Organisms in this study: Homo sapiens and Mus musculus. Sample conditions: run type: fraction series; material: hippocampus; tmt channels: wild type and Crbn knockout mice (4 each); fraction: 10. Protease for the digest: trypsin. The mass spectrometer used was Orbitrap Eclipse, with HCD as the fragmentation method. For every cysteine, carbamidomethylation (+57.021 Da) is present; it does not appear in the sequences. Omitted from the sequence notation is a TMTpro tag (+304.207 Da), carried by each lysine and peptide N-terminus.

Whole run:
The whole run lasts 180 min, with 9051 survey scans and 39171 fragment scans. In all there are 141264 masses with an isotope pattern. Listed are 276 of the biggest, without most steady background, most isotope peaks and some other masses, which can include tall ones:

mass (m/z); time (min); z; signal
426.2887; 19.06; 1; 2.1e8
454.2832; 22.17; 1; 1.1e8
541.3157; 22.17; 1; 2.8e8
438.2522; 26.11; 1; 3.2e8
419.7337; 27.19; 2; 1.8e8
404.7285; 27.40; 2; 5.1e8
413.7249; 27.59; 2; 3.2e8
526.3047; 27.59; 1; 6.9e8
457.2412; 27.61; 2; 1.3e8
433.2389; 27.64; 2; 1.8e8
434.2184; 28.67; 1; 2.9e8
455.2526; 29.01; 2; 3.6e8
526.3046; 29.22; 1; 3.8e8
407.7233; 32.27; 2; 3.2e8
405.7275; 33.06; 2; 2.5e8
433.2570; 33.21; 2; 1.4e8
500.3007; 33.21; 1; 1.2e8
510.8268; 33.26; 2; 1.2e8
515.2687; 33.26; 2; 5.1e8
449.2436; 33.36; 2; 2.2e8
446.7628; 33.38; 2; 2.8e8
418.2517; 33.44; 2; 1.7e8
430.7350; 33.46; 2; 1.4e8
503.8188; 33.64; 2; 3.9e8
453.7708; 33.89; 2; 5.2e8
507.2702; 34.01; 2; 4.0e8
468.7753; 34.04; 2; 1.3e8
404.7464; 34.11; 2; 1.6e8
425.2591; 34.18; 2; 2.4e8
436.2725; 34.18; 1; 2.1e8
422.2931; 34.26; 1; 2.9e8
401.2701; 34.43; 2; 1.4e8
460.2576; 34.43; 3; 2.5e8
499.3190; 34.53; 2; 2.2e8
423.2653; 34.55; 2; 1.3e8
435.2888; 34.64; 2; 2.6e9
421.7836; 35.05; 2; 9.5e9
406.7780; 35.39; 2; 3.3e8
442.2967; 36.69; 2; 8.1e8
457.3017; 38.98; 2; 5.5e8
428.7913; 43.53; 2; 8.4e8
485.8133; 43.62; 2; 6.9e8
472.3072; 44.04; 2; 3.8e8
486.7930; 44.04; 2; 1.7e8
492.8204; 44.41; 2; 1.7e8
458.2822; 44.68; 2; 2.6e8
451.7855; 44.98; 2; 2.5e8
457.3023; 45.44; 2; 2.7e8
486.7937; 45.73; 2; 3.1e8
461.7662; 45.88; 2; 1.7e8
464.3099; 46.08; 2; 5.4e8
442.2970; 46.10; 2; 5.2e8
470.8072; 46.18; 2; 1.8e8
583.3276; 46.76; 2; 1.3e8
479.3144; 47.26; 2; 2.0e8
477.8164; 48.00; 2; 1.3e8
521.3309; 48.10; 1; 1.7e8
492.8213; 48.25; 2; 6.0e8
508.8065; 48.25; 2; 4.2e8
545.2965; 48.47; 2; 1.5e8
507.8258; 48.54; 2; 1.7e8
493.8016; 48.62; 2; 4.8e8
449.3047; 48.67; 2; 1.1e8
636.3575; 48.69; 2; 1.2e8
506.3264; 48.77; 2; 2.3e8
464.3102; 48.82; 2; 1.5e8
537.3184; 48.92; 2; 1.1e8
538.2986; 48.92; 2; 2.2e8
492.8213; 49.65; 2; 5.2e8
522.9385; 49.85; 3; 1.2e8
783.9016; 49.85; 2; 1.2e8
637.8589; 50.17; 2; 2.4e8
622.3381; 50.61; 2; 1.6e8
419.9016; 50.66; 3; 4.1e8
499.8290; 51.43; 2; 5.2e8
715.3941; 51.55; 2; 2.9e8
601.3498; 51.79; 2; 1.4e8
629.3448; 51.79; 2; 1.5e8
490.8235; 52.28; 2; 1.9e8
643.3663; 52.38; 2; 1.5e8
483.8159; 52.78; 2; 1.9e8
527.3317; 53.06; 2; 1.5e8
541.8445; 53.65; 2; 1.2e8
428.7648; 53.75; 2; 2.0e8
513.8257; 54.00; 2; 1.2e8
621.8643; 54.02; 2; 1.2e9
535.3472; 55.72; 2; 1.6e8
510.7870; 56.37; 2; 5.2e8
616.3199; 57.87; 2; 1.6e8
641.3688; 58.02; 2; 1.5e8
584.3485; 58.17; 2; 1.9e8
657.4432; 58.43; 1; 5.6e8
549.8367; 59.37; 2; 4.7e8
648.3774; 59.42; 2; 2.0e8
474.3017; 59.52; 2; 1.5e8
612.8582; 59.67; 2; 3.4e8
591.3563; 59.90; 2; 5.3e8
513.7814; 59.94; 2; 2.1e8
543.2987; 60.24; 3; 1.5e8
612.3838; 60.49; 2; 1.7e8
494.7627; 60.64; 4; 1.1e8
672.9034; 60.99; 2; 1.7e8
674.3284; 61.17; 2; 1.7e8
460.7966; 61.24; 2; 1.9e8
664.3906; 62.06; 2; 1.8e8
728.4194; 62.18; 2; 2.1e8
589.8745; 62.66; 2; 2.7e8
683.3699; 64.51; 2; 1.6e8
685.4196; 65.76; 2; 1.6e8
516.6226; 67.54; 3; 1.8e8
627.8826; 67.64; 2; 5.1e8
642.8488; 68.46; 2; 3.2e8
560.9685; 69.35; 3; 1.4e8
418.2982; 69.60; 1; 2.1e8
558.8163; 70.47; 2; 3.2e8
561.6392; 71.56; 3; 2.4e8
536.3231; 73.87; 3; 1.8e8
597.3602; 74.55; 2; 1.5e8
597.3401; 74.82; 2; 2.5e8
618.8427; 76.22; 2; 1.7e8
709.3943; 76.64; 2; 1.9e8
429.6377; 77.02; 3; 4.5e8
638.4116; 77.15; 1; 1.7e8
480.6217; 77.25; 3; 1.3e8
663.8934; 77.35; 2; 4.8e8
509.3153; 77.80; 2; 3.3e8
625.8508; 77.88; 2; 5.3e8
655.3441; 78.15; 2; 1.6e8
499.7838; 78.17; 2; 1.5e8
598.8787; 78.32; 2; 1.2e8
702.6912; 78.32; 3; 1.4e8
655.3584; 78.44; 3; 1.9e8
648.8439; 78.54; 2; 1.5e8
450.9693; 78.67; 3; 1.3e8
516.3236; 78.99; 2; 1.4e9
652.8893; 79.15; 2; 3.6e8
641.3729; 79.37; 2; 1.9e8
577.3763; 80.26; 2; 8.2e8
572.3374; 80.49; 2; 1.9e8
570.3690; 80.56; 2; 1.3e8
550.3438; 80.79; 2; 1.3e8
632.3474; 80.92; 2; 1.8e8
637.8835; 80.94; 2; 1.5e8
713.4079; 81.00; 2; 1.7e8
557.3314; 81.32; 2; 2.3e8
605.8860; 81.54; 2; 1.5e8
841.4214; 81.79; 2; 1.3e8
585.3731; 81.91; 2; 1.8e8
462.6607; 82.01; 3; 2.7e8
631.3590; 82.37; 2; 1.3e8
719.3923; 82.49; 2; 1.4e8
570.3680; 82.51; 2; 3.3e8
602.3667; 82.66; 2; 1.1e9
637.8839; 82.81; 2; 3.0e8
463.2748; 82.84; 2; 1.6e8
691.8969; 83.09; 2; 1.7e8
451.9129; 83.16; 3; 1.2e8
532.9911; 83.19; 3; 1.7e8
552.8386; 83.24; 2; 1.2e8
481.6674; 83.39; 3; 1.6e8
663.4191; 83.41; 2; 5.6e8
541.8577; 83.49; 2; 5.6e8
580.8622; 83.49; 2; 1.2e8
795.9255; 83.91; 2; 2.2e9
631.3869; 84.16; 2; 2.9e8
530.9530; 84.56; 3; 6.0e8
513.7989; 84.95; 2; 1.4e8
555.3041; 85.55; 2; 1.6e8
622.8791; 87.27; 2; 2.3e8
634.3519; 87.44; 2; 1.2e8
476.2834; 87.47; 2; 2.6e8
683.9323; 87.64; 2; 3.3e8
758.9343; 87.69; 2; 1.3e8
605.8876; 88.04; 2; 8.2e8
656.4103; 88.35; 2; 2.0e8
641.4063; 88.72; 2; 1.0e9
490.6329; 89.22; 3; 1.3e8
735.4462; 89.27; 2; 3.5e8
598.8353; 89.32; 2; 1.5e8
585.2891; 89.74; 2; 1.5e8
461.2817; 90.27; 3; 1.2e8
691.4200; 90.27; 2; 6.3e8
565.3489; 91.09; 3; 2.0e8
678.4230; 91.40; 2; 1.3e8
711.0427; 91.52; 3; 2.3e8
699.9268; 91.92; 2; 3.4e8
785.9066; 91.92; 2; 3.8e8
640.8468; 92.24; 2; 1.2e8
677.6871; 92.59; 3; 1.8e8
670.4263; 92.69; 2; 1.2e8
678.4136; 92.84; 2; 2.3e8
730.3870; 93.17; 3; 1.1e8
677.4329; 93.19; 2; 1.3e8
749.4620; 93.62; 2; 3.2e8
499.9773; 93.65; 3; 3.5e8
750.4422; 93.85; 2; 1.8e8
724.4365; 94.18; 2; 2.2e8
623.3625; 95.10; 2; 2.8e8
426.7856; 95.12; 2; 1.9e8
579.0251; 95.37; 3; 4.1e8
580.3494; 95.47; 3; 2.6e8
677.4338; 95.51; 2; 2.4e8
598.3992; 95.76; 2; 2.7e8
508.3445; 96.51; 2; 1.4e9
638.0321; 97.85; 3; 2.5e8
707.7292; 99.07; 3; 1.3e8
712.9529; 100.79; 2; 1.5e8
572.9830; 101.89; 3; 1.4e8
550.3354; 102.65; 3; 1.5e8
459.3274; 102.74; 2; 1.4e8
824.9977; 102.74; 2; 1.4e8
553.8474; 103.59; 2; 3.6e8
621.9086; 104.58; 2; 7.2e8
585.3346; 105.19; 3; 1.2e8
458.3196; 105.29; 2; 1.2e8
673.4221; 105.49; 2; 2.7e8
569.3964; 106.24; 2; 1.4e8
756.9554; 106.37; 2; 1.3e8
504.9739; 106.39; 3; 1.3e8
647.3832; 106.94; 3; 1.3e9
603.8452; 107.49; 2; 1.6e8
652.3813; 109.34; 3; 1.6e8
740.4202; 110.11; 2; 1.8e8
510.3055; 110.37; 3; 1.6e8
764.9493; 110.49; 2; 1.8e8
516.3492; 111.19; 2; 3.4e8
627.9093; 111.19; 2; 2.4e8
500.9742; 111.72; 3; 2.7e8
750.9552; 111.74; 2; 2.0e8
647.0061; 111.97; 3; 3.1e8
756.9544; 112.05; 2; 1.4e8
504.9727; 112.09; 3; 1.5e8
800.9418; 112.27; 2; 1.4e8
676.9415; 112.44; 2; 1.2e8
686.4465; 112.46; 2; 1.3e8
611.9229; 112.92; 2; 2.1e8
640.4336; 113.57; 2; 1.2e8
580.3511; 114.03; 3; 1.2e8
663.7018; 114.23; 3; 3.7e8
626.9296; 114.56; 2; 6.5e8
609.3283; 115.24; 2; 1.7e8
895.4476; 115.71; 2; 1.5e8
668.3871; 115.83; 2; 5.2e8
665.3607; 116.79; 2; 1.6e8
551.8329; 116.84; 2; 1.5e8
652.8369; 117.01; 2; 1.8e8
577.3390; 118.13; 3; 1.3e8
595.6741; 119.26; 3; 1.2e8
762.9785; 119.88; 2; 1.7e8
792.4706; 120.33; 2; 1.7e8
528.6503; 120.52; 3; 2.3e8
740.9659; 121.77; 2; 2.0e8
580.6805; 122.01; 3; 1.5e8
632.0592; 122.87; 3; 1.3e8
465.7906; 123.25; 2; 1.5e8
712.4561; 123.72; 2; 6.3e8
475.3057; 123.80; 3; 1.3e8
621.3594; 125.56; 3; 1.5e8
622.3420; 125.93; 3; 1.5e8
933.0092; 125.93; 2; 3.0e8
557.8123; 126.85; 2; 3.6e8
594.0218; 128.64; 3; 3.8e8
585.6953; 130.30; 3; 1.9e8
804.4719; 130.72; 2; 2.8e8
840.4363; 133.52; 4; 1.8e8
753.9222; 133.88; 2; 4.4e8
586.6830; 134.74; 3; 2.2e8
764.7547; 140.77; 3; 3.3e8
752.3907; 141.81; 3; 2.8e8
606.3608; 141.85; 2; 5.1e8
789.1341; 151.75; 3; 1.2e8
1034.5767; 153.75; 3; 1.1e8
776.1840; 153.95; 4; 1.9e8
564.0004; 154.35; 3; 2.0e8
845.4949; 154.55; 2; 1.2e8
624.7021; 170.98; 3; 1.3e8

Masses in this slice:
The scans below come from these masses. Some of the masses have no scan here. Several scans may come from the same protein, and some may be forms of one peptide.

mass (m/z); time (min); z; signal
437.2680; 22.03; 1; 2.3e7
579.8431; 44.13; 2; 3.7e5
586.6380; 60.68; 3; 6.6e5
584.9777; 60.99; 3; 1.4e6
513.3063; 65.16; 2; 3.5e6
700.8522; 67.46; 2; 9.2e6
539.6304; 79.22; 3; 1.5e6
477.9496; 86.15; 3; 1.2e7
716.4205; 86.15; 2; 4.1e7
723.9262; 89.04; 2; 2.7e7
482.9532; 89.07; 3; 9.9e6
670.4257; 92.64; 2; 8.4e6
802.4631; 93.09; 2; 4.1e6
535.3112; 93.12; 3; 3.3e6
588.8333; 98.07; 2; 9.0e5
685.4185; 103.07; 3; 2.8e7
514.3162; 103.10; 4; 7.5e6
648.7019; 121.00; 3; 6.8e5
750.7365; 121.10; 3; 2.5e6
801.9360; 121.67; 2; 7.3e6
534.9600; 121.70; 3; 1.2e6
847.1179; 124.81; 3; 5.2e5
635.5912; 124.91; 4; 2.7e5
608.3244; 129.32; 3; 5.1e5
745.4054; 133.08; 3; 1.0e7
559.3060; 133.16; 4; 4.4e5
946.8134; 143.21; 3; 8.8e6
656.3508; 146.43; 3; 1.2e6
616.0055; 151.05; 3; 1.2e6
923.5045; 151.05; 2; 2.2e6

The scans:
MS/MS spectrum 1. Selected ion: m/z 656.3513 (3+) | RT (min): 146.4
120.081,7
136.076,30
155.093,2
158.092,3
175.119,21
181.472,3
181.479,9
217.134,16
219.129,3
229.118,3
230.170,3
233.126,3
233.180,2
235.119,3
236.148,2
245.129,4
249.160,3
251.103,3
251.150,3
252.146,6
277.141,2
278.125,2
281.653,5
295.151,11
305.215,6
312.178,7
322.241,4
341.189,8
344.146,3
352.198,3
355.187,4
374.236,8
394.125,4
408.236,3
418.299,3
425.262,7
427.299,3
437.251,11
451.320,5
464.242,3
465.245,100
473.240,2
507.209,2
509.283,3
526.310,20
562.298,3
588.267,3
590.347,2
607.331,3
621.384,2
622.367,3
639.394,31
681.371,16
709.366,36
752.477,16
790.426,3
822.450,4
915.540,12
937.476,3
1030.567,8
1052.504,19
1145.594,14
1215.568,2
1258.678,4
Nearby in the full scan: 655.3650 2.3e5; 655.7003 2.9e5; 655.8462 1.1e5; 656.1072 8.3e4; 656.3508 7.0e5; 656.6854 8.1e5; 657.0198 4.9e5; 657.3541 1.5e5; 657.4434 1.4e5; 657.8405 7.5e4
Assignment: CPFIDDYILTLHR
Reliability: 0.99
From: Calcium/calmodulin-dependent protein kinase kinase 1 (Camkk1, Q8VBY2)
What each peak is:
  120.081 Imm-F
  136.076 Imm-Y
  158.092 y1-NH3
  175.119 y1
  217.134 int. PF-CO
  229.118 int. ID
  245.129 int. PF
  251.150 int. LH
  295.151 y2-NH3
  305.215 whole tag
  312.178 y2
  344.146 int. IDD
  352.198 int. TLH
  394.125 int. DDY
  408.236 y3-NH3
  425.262 y3
  437.251 a1
  465.245 b1
  473.240 int. PFID
  507.209 int. IDDY
  509.283 y4-NH3
  526.310 y4
  562.298 b2
  588.267 int. PFIDD
  621.384 y5-H2O
  622.367 y5-NH3
  639.394 y5
  681.371 a3
  709.366 b3
  752.477 y6
  822.450 b4
  915.540 y7
  937.476 b5
  1030.567 y8
  1052.504 b6
  1145.594 y9
  1215.568 b7
  1258.678 y10

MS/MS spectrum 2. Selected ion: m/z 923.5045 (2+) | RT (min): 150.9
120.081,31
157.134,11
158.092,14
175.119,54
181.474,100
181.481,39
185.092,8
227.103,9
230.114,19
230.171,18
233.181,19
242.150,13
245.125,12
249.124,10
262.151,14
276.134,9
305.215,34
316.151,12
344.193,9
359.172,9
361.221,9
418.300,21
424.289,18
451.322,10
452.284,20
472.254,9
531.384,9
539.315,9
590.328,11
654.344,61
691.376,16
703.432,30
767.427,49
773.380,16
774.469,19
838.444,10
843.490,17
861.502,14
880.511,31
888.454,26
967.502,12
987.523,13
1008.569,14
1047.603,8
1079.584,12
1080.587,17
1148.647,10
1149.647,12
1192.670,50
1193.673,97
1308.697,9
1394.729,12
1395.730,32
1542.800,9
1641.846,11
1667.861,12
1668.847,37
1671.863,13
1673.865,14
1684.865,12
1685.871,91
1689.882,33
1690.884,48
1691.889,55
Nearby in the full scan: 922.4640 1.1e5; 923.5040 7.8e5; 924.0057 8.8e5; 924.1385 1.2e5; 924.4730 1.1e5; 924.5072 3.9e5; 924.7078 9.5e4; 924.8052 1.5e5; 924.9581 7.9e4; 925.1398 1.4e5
Assignment: FSDLLQFTTQVSR
Reliability: 0.99
From: WD repeat and FYVE domain-containing protein 3 (Wdfy3, Q6VNB8)
What each peak is:
  120.081 Imm-F
  158.092 y1-NH3
  175.119 y1
  245.125 y2-NH3
  262.151 y2
  305.215 whole tag
  316.151 int. SDL
  344.193 y3-NH3
  361.221 y3
  424.289 a1
  452.284 b1
  472.254 y4-NH3
  539.315 b2
  590.328 y5
  654.344 b3
  691.376 y6
  767.427 b4
  838.444 y7
  880.511 b5
  1008.569 b6
  1079.584 y9
  1192.670 y10
  1394.729 y12

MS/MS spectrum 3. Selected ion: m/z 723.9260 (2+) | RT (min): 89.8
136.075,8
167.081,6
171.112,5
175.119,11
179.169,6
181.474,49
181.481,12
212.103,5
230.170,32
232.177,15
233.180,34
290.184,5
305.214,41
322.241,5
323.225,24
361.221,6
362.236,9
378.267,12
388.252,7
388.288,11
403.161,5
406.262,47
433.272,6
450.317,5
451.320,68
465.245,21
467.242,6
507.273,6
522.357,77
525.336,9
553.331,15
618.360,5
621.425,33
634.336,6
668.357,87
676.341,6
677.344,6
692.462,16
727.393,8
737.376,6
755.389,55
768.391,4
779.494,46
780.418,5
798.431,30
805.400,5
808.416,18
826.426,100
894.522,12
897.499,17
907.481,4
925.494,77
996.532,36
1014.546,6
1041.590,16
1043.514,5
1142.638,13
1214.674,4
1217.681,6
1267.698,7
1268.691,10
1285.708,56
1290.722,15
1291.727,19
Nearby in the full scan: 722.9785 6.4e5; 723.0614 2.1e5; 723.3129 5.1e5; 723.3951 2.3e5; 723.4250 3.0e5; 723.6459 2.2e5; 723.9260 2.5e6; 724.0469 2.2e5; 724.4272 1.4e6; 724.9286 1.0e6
Assignment: TFDSAVAK
Reliability: 0.99
From: MICOS complex subunit Mic60 (Immt, Q8CAQ8)
What each peak is:
  171.112 int. AV
  305.214 whole tag
  378.267 a1
  406.262 b1
  451.320 y1
  522.357 y2
  525.336 a2
  553.331 b2
  621.425 y3
  668.357 b3
  692.462 y4
  727.393 a4
  737.376 b4-H2O
  755.389 b4
  779.494 y5
  798.431 a5
  808.416 b5-H2O
  826.426 b5
  894.522 y6
  897.499 a6
  907.481 b6-H2O
  925.494 b6
  996.532 b7
  1041.590 y7

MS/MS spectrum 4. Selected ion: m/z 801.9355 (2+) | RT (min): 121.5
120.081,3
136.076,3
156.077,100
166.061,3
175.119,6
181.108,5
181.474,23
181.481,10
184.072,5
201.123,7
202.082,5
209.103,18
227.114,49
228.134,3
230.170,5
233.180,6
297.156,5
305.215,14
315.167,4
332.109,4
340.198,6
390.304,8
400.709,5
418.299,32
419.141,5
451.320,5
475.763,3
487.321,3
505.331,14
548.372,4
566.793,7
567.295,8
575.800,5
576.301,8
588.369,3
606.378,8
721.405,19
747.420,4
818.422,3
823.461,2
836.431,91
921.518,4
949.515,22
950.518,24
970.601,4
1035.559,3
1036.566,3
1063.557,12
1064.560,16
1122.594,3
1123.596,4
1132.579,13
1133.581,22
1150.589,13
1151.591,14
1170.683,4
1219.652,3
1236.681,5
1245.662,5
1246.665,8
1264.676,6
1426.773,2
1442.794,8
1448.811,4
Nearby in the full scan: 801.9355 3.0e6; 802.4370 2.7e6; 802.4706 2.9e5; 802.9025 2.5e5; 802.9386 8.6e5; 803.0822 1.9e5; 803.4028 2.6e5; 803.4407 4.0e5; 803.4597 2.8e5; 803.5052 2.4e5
Assignment: LSTDDLNSLIAH
Reliability: 0.99
From: MICOS complex subunit Mic60 (Immt, Q8CAQ8)
What each peak is:
  156.077 y1
  184.072 int. NS-H2O
  201.123 int. SL
  202.082 int. NS
  209.103 y2-H2O
  227.114 y2
  228.134 int. LN
  297.156 int. LNS-H2O
  305.215 whole tag
  315.167 int. LNS
  332.109 int. TDD
  340.198 y3
  390.304 a1
  418.299 b1
  419.141 int. STDD
  487.321 b2-H2O
  505.331 b2
  588.369 b3-H2O
  606.378 b3
  721.405 b4
  818.422 b5-H2O
  836.431 b5
  921.518 a6
  949.515 b6
  950.518 b6 M+1
  1035.559 a7
  1036.566 a7 M+1
  1063.557 b7
  1122.594 a8
  1123.596 a8 M+1
  1132.579 b8-H2O
  1150.589 b8
  1151.591 b8 M+1
  1245.662 b9-H2O

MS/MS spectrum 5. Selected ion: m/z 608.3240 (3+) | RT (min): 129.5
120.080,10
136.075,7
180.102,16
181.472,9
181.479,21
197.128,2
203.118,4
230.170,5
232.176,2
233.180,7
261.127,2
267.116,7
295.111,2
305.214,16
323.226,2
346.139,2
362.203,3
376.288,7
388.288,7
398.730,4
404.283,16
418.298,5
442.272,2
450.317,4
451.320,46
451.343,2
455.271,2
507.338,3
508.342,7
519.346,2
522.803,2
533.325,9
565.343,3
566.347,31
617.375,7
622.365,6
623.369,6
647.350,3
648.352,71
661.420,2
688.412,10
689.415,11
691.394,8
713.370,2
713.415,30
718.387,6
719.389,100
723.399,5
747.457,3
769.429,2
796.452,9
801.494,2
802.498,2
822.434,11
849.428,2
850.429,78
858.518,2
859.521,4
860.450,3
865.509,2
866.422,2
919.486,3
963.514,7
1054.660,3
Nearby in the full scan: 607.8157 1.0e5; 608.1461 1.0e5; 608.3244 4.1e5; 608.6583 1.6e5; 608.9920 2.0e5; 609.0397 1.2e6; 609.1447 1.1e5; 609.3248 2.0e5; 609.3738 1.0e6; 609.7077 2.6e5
Assignment: VEDAMLM(ox)FDK
Reliability: 0.99
From: RNA-binding protein Musashi homolog 2 (Msi2, Q920Q6)
What each peak is:
  120.080 Imm-F
  261.127 int. LM(ox)
  267.116 int. M(ox)F-CO
  295.111 int. M(ox)F
  305.214 whole tag
  376.288 a1
  404.283 b1
  451.320 y1
  533.325 b2
  566.347 y2
  648.352 b3
  691.394 a4
  713.415 y3
  719.389 b4
  796.452 y4-CH4SO
  822.434 a5
  850.429 b5
  860.450 y4
  963.514 b6

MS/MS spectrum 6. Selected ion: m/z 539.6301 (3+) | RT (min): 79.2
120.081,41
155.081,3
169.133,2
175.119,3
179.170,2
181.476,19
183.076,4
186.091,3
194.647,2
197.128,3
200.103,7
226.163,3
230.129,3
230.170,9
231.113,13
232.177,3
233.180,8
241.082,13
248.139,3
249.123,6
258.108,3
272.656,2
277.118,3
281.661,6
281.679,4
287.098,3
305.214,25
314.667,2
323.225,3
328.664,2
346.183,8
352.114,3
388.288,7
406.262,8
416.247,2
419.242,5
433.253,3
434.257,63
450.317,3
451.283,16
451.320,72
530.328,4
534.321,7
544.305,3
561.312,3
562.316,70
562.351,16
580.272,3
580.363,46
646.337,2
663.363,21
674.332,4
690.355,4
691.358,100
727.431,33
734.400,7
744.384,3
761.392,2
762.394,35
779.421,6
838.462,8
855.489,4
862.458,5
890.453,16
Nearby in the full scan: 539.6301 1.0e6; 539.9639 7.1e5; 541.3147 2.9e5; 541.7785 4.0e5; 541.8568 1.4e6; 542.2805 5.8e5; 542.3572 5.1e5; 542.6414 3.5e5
Assignment: EQEAQFEK
Reliability: 0.99
From: Catenin delta-1 (Ctnnd1, P30999)
What each peak is:
  120.081 Imm-F
  200.103 int. AQ
  226.163 y1^2
  249.123 int. FE-CO
  258.108 int. QE
  277.118 int. FE
  281.679 y2-H2O^2
  305.214 whole tag
  406.262 a1
  419.242 y4-H2O^2
  434.257 b1
  451.320 y1
  534.321 a2
  544.305 b2-H2O
  562.316 b2
  562.351 y2-H2O
  580.363 y2
  663.363 a3
  674.332 b3-NH3
  691.358 b3
  727.431 y3
  734.400 a4
  744.384 b4-H2O
  762.394 b4
  838.462 y4-NH3
  855.489 y4
  862.458 a5
  890.453 b5

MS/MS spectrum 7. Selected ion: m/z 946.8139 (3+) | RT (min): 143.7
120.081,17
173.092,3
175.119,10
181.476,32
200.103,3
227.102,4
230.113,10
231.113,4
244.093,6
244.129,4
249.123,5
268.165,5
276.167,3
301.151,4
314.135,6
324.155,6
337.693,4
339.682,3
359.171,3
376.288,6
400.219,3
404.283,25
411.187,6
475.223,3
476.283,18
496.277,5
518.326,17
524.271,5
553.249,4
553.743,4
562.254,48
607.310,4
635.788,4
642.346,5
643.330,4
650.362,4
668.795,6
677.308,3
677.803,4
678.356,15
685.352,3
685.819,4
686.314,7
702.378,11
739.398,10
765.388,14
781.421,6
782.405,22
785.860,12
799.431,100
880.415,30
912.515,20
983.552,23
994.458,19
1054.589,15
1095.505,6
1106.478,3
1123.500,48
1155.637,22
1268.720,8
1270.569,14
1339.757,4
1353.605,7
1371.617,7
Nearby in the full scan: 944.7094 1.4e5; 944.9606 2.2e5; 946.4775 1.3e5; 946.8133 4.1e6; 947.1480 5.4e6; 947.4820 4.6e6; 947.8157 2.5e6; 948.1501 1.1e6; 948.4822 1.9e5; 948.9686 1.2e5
Assignment: VNCSDNEFTQALTAAIPPESLTR
Reliability: 0.99
From: MICOS complex subunit Mic60 (Immt, Q8CAQ8)
What each peak is:
  120.081 Imm-F
  173.092 int. TA
  175.119 y1
  200.103 int. QA
  227.102 int. PE
  230.113 int. TQ
  231.113 int. FT-H2O
  244.093 int. NE
  244.129 int. TAA
  249.123 int. FT
  276.167 y2
  301.151 int. TQA
  314.135 int. PES
  324.155 int. PPE
  376.288 a1
  400.219 y7^2
  404.283 b1
  411.187 int. PPES
  476.283 y4
  518.326 b2
  524.271 int. PPESL
  650.362 a3
  678.356 b3
  685.352 y6-NH3
  702.378 y6
  765.388 b4
  781.421 y7-H2O
  782.405 y7-NH3
  799.431 y7
  880.415 b5
  912.515 y8
  983.552 y9
  994.458 b6
  1054.589 y10
  1095.505 a7
  1106.478 b7-NH3
  1123.500 b7
  1155.637 y11
  1268.720 y12
  1270.569 b8
  1339.757 y13
  1353.605 b9-H2O
  1371.617 b9

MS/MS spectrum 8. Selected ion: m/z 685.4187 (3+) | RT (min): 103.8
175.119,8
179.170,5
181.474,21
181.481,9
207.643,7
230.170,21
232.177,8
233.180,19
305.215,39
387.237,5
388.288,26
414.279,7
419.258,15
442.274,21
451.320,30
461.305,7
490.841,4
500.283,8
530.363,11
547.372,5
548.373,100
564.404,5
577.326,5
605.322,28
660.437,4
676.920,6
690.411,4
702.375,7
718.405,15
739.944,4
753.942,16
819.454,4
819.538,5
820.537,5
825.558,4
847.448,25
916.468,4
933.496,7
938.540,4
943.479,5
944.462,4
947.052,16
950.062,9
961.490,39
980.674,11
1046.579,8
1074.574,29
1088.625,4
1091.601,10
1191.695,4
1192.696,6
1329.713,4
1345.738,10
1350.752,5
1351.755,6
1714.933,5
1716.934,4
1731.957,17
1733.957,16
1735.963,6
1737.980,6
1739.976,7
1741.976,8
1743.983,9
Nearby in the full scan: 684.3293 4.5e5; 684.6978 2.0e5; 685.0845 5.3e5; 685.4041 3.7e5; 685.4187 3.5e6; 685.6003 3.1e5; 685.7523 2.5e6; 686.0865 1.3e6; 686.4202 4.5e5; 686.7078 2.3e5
Assignment: NGELENIKPK
Reliability: 0.99
From: Platelet-activating factor acetylhydrolase IB subunit alpha2 (Pafah1b2, Q61206)
What each peak is:
  305.215 whole tag
  419.258 b1
  451.320 y1
  490.841 y3^2
  530.363 y2-H2O
  548.373 y2
  577.326 a3
  605.322 b3
  660.437 int. NIK
  690.411 a4
  718.405 b4
  753.942 b8^2
  819.454 a5
  847.448 b5
  933.496 a6
  943.479 b6-H2O
  944.462 b6-NH3
  961.490 b6
  980.674 y3
  1046.579 a7
  1074.574 b7

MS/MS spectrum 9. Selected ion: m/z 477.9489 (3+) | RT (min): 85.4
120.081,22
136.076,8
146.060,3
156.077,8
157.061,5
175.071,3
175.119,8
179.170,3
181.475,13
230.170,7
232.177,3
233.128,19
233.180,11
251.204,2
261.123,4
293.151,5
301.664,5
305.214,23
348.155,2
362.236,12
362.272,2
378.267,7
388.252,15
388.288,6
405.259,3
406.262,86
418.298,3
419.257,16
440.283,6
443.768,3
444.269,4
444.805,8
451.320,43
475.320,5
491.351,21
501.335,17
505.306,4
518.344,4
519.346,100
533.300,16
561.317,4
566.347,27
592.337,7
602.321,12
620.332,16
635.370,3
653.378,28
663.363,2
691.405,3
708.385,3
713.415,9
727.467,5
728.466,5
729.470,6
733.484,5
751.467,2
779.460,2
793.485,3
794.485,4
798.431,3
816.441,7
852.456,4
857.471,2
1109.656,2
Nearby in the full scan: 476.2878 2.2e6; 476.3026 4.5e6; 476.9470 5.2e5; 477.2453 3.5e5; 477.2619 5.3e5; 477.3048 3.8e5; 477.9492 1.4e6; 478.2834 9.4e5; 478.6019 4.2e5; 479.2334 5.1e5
Assignment: TIPYSDK
Reliability: 0.99
From: MICOS complex subunit Mic60 (Immt, Q8CAQ8)
What each peak is:
  136.076 Imm-Y
  233.128 int. PY-CO
  261.123 int. PY
  305.214 whole tag
  348.155 int. PYS
  378.267 a1
  406.262 b1
  451.320 y1
  491.351 a2
  501.335 b2-H2O
  519.346 b2
  566.347 y2
  635.370 y3-H2O
  653.378 y3
  751.467 a4
  779.460 b4
  798.431 y4-H2O
  816.441 y4

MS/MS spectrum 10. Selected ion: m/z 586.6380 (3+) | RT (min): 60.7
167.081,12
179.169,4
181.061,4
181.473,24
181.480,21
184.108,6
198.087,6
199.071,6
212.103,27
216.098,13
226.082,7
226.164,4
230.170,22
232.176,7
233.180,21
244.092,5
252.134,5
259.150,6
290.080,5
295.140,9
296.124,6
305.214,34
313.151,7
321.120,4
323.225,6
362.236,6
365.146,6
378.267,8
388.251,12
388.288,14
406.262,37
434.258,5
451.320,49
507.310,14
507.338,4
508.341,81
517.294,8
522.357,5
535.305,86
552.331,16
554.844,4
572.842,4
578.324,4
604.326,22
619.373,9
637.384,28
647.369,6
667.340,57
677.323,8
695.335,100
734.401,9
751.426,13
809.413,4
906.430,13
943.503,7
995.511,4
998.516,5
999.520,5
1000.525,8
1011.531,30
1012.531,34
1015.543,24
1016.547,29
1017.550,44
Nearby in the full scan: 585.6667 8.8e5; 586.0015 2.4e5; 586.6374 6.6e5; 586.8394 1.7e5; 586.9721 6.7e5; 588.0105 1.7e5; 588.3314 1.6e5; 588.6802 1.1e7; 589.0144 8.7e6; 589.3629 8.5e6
Assignment: TECPNTNEGK
Reliability: 0.99
From: MICOS complex subunit Mic60 (Immt, Q8CAQ8)
What each peak is:
  184.108 int. PN-CO
  198.087 int. NT-H2O
  212.103 int. PN
  216.098 int. NT
  226.082 int. NE-H2O
  226.164 y1^2
  244.092 int. NE
  290.080 int. EC
  295.140 int. PNT-H2O
  305.214 whole tag
  313.151 int. PNT
  378.267 a1
  406.262 b1
  451.320 y1
  507.310 a2
  508.341 y2
  517.294 b2-H2O
  535.305 b2
  619.373 y3-H2O
  637.384 y3
  667.340 a3
  677.323 b3-H2O
  695.335 b3
  734.401 y4-NH3
  751.426 y4
  906.430 b5

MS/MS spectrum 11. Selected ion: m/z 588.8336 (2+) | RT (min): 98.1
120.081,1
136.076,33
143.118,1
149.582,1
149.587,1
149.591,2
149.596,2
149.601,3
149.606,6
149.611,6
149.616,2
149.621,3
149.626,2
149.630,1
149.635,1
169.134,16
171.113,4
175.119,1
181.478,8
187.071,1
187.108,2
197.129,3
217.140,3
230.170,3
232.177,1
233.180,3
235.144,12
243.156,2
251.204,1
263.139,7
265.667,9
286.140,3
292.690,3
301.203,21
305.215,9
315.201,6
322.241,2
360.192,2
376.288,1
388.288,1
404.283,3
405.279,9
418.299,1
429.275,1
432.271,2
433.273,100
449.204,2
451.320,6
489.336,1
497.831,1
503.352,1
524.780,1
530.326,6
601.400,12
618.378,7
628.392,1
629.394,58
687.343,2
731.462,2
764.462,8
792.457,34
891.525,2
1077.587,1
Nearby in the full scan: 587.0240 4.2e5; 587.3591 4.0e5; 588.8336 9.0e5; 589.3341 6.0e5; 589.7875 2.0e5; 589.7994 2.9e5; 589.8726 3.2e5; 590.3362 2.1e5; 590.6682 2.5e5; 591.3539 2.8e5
Assignment: not identified

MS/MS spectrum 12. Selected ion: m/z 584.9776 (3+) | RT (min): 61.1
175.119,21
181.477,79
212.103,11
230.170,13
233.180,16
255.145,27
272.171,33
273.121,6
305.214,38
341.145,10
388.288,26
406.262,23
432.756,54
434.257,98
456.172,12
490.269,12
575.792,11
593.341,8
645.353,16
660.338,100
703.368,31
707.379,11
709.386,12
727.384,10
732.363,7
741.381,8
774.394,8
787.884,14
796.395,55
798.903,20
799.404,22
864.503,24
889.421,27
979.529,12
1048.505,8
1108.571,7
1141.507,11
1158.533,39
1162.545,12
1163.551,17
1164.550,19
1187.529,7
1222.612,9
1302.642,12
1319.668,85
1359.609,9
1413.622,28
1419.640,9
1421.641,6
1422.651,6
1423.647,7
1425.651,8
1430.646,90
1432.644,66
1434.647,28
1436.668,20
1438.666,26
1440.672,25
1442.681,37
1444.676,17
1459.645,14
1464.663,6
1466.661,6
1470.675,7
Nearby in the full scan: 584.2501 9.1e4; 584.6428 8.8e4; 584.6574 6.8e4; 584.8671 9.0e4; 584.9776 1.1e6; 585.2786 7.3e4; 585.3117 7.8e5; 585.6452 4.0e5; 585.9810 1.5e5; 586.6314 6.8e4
Assignment: EPNEDCKPR
Reliability: 0.99
From: Catenin delta-1 (Ctnnd1, P30999)
What each peak is:
  175.119 y1
  255.145 y2-NH3
  272.171 y2
  305.214 whole tag
  341.145 int. PNE
  406.262 a1
  432.756 y4^2
  434.257 b1
  456.172 int. PNED
  490.269 y5^2
  645.353 b3
  660.338 y8^2
  741.381 b7^2
  774.394 b4
  864.503 y4
  889.421 b5
  979.529 y5
  1048.505 int. PNEDCK
  1108.571 y6
  1222.612 y7
  1302.642 y8-NH3
  1319.668 y8

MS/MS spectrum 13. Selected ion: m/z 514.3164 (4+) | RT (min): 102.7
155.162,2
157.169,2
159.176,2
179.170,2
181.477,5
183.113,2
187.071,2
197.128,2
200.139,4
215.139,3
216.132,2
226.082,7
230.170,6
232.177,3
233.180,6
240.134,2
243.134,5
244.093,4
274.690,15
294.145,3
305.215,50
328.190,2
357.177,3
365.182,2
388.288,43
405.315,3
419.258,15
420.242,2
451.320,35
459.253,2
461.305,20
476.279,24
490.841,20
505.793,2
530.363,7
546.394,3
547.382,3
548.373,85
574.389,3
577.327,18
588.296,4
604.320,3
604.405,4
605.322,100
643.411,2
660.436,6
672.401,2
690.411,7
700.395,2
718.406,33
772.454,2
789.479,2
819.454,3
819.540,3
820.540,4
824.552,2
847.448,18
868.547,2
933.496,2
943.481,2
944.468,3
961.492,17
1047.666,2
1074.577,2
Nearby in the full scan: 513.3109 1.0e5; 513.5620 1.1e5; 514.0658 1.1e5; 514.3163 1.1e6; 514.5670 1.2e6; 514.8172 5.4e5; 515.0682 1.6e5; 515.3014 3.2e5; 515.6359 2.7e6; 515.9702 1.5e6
Same neutral mass as scan 8, at another charge. Recurring here: scan 8's b3, b4, b5, b6, b7, y1, y2 and y3^2.
Assignment: NGELENIKPK
Reliability: 0.99
From: Platelet-activating factor acetylhydrolase IB subunit alpha2 (Pafah1b2, Q61206)
What each peak is:
  187.071 int. GE
  215.139 int. EL-CO
  226.082 int. EN-H2O
  243.134 int. EL
  244.093 int. EN
  274.690 y2^2
  305.215 whole tag
  357.177 int. LEN
  419.258 b1
  451.320 y1
  459.253 b2-NH3
  476.279 b2
  490.841 y3^2
  530.363 y2-H2O
  546.394 int. IK
  547.382 y4^2
  548.373 y2
  577.327 a3
  588.296 b3-NH3
  604.405 y5^2
  605.322 b3
  660.436 int. NIK
  690.411 a4
  700.395 b4-H2O
  718.406 b4
  789.479 int. ENIK
  819.454 a5
  847.448 b5
  933.496 a6
  943.481 b6-H2O
  944.468 b6-NH3
  961.492 b6
  1074.577 b7

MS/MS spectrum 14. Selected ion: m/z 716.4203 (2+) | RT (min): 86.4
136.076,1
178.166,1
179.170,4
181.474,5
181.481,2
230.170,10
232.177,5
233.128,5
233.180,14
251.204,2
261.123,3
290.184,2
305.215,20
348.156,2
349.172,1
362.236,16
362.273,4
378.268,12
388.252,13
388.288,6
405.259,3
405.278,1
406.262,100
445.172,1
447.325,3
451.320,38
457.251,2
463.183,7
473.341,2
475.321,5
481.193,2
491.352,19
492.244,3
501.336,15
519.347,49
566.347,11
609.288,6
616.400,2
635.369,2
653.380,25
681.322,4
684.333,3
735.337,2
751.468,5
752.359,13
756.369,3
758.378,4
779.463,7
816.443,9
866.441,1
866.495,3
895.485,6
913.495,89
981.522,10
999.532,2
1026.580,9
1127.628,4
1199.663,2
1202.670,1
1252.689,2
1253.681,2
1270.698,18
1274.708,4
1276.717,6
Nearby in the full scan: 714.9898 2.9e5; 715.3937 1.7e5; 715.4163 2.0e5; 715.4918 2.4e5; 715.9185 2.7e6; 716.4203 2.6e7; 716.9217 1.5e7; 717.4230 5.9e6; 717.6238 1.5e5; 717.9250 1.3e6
The same neutral mass as scan 9, in a different charge state. Recurring here: that scan's b1, b2, b4, y1, y2, y3 and y4.
Assignment: TIPYSDK
Reliability: 0.99
From: MICOS complex subunit Mic60 (Immt, Q8CAQ8)
What each peak is:
  136.076 Imm-Y
  233.128 int. PY-CO
  261.123 int. PY
  305.215 whole tag
  348.156 int. PYS
  378.268 a1
  406.262 b1
  451.320 y1
  457.251 y5^2
  463.183 int. PYSD
  491.352 a2
  501.336 b2-H2O
  519.347 b2
  566.347 y2
  616.400 b3
  635.369 y3-H2O
  653.380 y3
  751.468 a4
  779.463 b4
  816.443 y4
  866.495 b5
  895.485 y5-H2O
  913.495 y5
  981.522 b6
  1026.580 y6

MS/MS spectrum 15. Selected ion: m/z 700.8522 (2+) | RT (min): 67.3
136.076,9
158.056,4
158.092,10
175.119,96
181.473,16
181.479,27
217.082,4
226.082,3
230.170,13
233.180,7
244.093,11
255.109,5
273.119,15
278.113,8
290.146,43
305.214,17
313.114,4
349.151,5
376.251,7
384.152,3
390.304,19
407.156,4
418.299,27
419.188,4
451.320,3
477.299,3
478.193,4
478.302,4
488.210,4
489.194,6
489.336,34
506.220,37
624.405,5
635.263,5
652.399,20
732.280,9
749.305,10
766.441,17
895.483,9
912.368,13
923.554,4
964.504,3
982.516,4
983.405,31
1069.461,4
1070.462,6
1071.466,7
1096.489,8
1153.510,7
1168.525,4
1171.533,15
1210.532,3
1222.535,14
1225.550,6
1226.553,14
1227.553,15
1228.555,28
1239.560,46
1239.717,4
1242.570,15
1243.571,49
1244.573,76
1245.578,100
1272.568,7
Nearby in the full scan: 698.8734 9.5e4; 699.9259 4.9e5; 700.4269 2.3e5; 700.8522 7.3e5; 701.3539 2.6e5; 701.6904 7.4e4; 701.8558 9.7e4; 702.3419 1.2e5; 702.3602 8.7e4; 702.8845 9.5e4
Assignment: LAYNESEDR
Reliability: 0.99
From: Calcium/calmodulin-dependent protein kinase kinase 1 (Camkk1, Q8VBY2)
What each peak is:
  136.076 Imm-Y
  158.092 y1-NH3
  175.119 y1
  217.082 int. ES
  226.082 int. NE-H2O
  244.093 int. NE
  273.119 y2-NH3
  278.113 int. YN
  290.146 y2
  305.214 whole tag
  349.151 int. AYN
  390.304 a1
  407.156 int. YNE
  418.299 b1
  419.188 y3
  478.193 int. AYNE
  488.210 y4-H2O
  489.194 y4-NH3
  489.336 b2
  506.220 y4
  624.405 a3
  635.263 y5
  652.399 b3
  732.280 y6-NH3
  749.305 y6
  766.441 b4
  895.483 b5
  912.368 y7
  964.504 b6-H2O
  982.516 b6
  983.405 y8

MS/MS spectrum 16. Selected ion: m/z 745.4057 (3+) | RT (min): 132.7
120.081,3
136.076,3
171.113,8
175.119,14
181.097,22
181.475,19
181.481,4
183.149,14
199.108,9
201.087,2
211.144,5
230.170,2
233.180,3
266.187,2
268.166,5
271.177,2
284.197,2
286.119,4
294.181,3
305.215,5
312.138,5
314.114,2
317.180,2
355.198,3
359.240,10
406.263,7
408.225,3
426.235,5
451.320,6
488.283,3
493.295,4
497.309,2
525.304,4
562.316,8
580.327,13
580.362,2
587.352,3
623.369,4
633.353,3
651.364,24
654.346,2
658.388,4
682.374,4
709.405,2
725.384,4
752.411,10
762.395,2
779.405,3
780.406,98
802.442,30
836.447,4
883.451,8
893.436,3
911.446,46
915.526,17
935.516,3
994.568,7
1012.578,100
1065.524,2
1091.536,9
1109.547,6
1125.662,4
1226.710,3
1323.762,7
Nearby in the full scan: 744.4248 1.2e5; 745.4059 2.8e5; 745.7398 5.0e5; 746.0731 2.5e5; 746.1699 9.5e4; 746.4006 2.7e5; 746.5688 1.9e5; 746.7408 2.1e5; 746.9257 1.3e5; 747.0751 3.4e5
Assignment: TSSAEMPTIPLGSAVEAIR
Reliability: 0.99
From: MICOS complex subunit Mic60 (Immt, Q8CAQ8)
What each peak is:
  171.113 int. LG
  175.119 y1
  181.097 int. PT-H2O
  183.149 int. IP-CO
  199.108 int. PT
  201.087 int. AE
  211.144 int. IP
  268.166 int. PLG
  271.177 y2-NH3
  294.181 y5^2
  305.215 whole tag
  355.198 int. PLGS
  359.240 y3
  406.263 b1
  426.235 int. PLGSA
  488.283 y4
  493.295 b2
  525.304 int. PLGSAV
  562.316 b3-H2O
  580.327 b3
  587.352 y5
  623.369 a4
  633.353 b4-H2O
  651.364 b4
  658.388 y6
  752.411 a5
  762.395 b5-H2O
  780.406 b5
  802.442 y8
  883.451 a6
  893.436 b6-H2O
  911.446 b6
  915.526 y9
  994.568 y10-H2O
  1012.578 y10
  1091.536 b8-H2O
  1109.547 b8
  1125.662 y11
  1226.710 y12
  1323.762 y13

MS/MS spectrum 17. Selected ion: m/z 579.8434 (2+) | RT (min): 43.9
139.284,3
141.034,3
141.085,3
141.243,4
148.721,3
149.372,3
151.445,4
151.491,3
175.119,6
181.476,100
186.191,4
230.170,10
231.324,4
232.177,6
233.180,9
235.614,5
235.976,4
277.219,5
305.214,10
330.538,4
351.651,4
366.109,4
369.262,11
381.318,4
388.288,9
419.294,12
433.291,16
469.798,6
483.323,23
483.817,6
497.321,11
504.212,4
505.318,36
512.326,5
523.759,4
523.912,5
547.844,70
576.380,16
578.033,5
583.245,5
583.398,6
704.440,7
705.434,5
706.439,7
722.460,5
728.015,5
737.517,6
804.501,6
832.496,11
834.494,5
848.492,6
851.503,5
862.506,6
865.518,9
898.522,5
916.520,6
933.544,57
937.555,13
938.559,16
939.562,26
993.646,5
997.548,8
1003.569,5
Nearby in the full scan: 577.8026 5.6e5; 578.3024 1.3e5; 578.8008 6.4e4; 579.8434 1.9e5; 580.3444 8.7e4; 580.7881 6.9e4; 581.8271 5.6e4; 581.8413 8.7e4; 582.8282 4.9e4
Assignment: unidentified

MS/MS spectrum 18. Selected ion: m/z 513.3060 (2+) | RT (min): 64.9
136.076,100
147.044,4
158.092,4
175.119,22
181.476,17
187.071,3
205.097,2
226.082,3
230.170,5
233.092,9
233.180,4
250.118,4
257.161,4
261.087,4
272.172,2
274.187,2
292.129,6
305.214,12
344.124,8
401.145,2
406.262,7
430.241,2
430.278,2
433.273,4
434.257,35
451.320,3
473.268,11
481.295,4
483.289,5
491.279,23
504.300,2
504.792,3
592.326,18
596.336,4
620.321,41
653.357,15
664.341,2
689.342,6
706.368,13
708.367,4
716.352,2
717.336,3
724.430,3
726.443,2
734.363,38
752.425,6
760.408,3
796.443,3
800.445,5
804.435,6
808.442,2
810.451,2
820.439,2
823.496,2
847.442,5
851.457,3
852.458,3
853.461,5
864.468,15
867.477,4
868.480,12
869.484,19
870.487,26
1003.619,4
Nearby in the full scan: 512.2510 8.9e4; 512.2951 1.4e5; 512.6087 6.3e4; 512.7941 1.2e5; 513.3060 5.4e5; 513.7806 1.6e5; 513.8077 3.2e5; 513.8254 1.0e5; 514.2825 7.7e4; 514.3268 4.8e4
Assignment: GAYGVVR
Reliability: 0.98
From: Calcium/calmodulin-dependent protein kinase kinase 1 (Camkk1, Q8VBY2)
What each peak is:
  136.076 Imm-Y
  158.092 y1-NH3
  175.119 y1
  257.161 y2-NH3
  274.187 y2
  292.129 int. AYG
  305.214 whole tag
  430.278 y4
  433.273 b2
  504.300 precursor-H2O^2
  504.792 precursor-NH3^2
  596.336 b3
  653.357 b4
  724.430 a5
  752.425 b5

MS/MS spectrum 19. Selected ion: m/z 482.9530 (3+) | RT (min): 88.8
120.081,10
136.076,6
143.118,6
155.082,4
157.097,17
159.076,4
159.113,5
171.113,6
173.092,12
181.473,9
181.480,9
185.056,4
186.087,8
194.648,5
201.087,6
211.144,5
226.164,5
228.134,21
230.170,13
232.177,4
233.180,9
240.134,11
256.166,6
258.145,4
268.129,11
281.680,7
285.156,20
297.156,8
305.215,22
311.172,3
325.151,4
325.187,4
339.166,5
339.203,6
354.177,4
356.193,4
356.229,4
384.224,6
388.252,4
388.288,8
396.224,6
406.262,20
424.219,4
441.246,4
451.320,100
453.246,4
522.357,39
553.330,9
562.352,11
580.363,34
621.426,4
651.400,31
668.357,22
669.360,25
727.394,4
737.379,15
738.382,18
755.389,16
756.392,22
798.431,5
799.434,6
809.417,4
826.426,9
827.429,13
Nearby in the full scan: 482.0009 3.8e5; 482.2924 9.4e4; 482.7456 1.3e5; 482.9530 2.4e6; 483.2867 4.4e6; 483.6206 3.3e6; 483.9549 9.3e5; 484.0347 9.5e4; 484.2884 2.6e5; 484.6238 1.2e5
The same neutral mass as scan 3, in a different charge state. The peaks in common include scan 3's b1, b2, b3, b4, b5, y1, y2 and y3.
Assignment: TFDSAVAK
Reliability: 0.99
From: MICOS complex subunit Mic60 (Immt, Q8CAQ8)
What each peak is:
  120.081 Imm-F
  226.164 y1^2
  240.134 int. SAV-H2O
  258.145 int. SAV
  305.215 whole tag
  406.262 b1
  451.320 y1
  522.357 y2
  553.330 b2
  621.426 y3
  668.357 b3
  727.394 a4
  737.379 b4-H2O
  755.389 b4
  798.431 a5
  826.426 b5

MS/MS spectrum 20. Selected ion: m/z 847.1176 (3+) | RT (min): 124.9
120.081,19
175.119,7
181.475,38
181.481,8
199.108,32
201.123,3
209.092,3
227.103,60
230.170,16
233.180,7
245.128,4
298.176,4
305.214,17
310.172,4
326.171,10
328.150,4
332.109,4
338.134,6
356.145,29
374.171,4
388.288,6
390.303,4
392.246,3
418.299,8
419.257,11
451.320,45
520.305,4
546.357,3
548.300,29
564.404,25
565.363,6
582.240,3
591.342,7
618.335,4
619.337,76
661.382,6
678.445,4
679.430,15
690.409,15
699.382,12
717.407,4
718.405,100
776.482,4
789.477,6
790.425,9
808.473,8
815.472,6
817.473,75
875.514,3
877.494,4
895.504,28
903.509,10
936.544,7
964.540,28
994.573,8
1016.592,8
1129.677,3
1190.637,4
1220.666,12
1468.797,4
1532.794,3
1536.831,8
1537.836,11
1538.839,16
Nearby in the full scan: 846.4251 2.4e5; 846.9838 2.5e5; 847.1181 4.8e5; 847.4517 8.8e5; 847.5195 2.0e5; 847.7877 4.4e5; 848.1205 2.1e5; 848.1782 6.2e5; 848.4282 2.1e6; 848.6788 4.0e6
Assignment: NEAVVFPEEPEVSEDLK
Reliability: 0.99
From: Calcium/calmodulin-dependent protein kinase kinase 1 (Camkk1, Q8VBY2)
What each peak is:
  120.081 Imm-F
  199.108 int. PE-CO
  209.092 int. PE-H2O
  227.103 int. PE
  245.128 int. FP
  305.214 whole tag
  326.171 int. PEV
  332.109 int. SED
  338.134 int. PEE-H2O
  356.145 int. PEE
  374.171 int. FPE
  419.257 b1
  451.320 y1
  520.305 a2
  548.300 b2
  564.404 y2
  582.240 int. PEEPE
  591.342 a3
  619.337 b3
  679.430 y3
  690.409 a4
  718.405 b4
  789.477 a5
  808.473 y4
  817.473 b5
  877.494 y5-H2O
  895.504 y5
  936.544 a6
  964.540 b6
  994.573 y6
  1190.637 b8
  1220.666 y8

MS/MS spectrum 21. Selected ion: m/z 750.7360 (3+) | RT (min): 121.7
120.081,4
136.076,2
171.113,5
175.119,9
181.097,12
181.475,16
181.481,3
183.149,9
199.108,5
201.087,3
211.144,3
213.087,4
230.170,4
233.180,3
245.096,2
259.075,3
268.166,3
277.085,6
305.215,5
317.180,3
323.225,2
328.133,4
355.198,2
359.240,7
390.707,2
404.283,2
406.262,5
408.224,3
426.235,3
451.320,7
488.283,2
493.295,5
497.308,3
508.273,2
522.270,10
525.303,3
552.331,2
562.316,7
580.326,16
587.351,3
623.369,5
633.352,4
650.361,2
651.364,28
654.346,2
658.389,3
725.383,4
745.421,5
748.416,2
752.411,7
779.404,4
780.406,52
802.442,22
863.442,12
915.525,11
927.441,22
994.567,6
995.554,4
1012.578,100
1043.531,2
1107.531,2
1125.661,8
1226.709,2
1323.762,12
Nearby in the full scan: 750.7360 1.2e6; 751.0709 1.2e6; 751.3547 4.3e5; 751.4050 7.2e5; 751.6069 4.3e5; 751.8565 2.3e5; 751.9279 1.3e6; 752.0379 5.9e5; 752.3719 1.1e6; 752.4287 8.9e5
Compared with scan 16, the neutral mass is about 15.99 Da heavier. Shared peaks include that scan's y5, y6, y8, y9, y10, y11, y12 and y13. Shifted by that mass: scan 16's b6 to 927.441.
Assignment: TSSAEM(ox)PTIPLGSAVEAIR
Reliability: 0.99
From: MICOS complex subunit Mic60 (Immt, Q8CAQ8)
What each peak is:
  171.113 int. LG
  175.119 y1
  181.097 int. PT-H2O
  183.149 int. IP-CO
  199.108 int. PT
  201.087 int. AE
  211.144 int. IP
  245.096 int. M(ox)P
  259.075 int. EM(ox)-H2O
  268.166 int. PLG
  277.085 int. EM(ox)
  305.215 whole tag
  355.198 int. PLGS
  359.240 y3
  406.262 b1
  426.235 int. PLGSA
  488.283 y4
  493.295 b2
  525.303 int. PLGSAV
  552.331 a3
  562.316 b3-H2O
  580.326 b3
  587.351 y5
  623.369 a4
  633.352 b4-H2O
  651.364 b4
  658.389 y6
  745.421 y7
  752.411 a5
  780.406 b5
  802.442 y8
  863.442 b6-CH4SO
  915.525 y9
  927.441 b6
  994.567 y10-H2O
  995.554 y10-NH3
  1012.578 y10
  1107.531 b8-H2O
  1125.661 y11
  1226.709 y12
  1323.762 y13

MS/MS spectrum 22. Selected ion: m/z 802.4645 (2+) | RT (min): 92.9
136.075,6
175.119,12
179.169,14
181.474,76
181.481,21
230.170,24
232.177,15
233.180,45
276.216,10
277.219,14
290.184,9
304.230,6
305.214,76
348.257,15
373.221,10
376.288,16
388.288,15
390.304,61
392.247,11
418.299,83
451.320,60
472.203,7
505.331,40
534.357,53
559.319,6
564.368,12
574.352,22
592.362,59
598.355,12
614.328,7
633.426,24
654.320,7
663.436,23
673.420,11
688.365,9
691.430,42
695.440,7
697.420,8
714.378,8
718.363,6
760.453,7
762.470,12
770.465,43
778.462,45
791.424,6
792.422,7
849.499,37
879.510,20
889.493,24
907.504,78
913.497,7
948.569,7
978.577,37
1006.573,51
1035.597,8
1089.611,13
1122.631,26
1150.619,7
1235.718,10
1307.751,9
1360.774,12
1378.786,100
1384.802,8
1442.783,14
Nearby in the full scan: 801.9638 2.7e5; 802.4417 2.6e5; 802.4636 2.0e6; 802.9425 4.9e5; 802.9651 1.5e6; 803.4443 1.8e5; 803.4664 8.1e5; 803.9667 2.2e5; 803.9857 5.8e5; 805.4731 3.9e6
Assignment: ISSVSEVM(ox)K
Reliability: 0.99
From: MICOS complex subunit Mic60 (Immt, Q8CAQ8)
What each peak is:
  305.214 whole tag
  390.304 a1
  418.299 b1
  451.320 y1
  505.331 b2
  534.357 y2-CH4SO
  564.368 a3
  574.352 b3-H2O
  592.362 b3
  598.355 y2
  633.426 y3-CH4SO
  663.436 a4
  673.420 b4-H2O
  691.430 b4
  697.420 y3
  760.453 b5-H2O
  762.470 y4-CH4SO
  770.465 precursor-CH4SO^2
  778.462 b5
  849.499 y5-CH4SO
  879.510 a6
  889.493 b6-H2O
  907.504 b6
  913.497 y5
  948.569 y6-CH4SO
  978.577 a7
  1006.573 b7
  1035.597 y7-CH4SO
  1089.611 b8-CH4SO
  1122.631 y8-CH4SO

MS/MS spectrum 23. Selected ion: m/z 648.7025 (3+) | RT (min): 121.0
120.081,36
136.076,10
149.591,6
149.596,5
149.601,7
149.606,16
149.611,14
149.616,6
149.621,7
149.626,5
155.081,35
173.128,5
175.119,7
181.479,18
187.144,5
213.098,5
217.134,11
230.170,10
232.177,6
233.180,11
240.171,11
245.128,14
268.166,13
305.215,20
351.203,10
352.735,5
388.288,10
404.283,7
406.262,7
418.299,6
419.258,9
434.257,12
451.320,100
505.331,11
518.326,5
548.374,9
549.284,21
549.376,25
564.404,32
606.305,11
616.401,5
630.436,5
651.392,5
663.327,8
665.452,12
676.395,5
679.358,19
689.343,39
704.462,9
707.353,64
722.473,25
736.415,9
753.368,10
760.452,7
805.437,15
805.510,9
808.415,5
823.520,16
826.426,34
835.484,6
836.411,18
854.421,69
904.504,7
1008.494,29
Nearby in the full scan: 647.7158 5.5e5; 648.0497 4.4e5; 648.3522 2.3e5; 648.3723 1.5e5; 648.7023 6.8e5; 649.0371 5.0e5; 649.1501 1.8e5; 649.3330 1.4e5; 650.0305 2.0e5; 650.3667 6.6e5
Assignment: EDGTFPGLTGTLK
Reliability: 0.99
From: Caspase-1 (Casp1, P29452)
What each peak is:
  120.081 Imm-F
  155.081 int. PG
  217.134 int. FP-CO
  245.128 int. FP
  268.166 int. PGL
  305.215 whole tag
  352.735 y4-H2O^2
  406.262 a1
  434.257 b1
  451.320 y1
  549.284 b2
  564.404 y2
  606.305 b3
  665.452 y3
  679.358 a4
  689.343 b4-H2O
  704.462 y4-H2O
  707.353 b4
  722.473 y4
  805.510 y5-H2O
  823.520 y5
  826.426 a5
  836.411 b5-H2O
  854.421 b5
  1008.494 b7

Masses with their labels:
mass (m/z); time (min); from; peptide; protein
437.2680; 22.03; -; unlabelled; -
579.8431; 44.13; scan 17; unlabelled; -
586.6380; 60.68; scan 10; TECPNTNEGK; Immt
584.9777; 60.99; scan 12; EPNEDCKPR; Ctnnd1
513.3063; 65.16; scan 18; GAYGVVR; Camkk1
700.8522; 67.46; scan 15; LAYNESEDR; Camkk1
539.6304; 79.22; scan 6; EQEAQFEK; Ctnnd1
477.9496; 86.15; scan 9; TIPYSDK; Immt
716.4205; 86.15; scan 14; TIPYSDK; Immt
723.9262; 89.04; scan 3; TFDSAVAK; Immt
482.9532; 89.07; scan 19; TFDSAVAK; Immt
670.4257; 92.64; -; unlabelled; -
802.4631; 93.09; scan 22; ISSVSEVM(ox)K; Immt
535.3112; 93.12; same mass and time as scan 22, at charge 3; ISSVSEVM(ox)K; Immt
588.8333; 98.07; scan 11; unlabelled; -
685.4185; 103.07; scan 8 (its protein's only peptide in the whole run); NGELENIKPK; Pafah1b2 (rests on one peptide)
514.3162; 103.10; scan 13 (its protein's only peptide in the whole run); NGELENIKPK; Pafah1b2 (rests on one peptide)
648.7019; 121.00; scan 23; EDGTFPGLTGTLK; Casp1
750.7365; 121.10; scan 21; TSSAEM(ox)PTIPLGSAVEAIR; Immt
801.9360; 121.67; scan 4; LSTDDLNSLIAH; Immt
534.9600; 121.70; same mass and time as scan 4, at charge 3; LSTDDLNSLIAH; Immt
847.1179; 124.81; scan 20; NEAVVFPEEPEVSEDLK; Camkk1
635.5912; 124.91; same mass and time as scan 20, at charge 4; NEAVVFPEEPEVSEDLK; Camkk1
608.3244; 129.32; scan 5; VEDAMLM(ox)FDK; Msi2
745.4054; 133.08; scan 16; TSSAEMPTIPLGSAVEAIR; Immt
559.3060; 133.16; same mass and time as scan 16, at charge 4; TSSAEMPTIPLGSAVEAIR; Immt
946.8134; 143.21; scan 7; VNCSDNEFTQALTAAIPPESLTR; Immt
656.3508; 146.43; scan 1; CPFIDDYILTLHR; Camkk1
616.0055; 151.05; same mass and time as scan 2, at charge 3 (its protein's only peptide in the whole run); FSDLLQFTTQVSR; Wdfy3 (rests on one peptide)
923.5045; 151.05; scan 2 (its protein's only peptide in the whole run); FSDLLQFTTQVSR; Wdfy3 (rests on one peptide)

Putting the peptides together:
- Scans 1, 15, 18 and 20: 4 peptides of Calcium/calmodulin-dependent protein kinase kinase 1 (Camkk1, Q8VBY2). These scans cover residues 137-152, 351-363 and 367-383 of its 505 residues.
- Scans 3, 4, 7, 9, 10, 14, 16, 19, 21 and 22: 7 peptides of MICOS complex subunit Mic60 (Immt, Q8CAQ8). These scans cover residues 78-84, 111-119, 170-179, 395-406, 443-450 and 581-622 of its 757 residues.
- Scans 6 and 12: 2 peptides of Catenin delta-1 (Ctnnd1, P30999). These scans cover residues 18-25 and 511-519 of its 938 residues.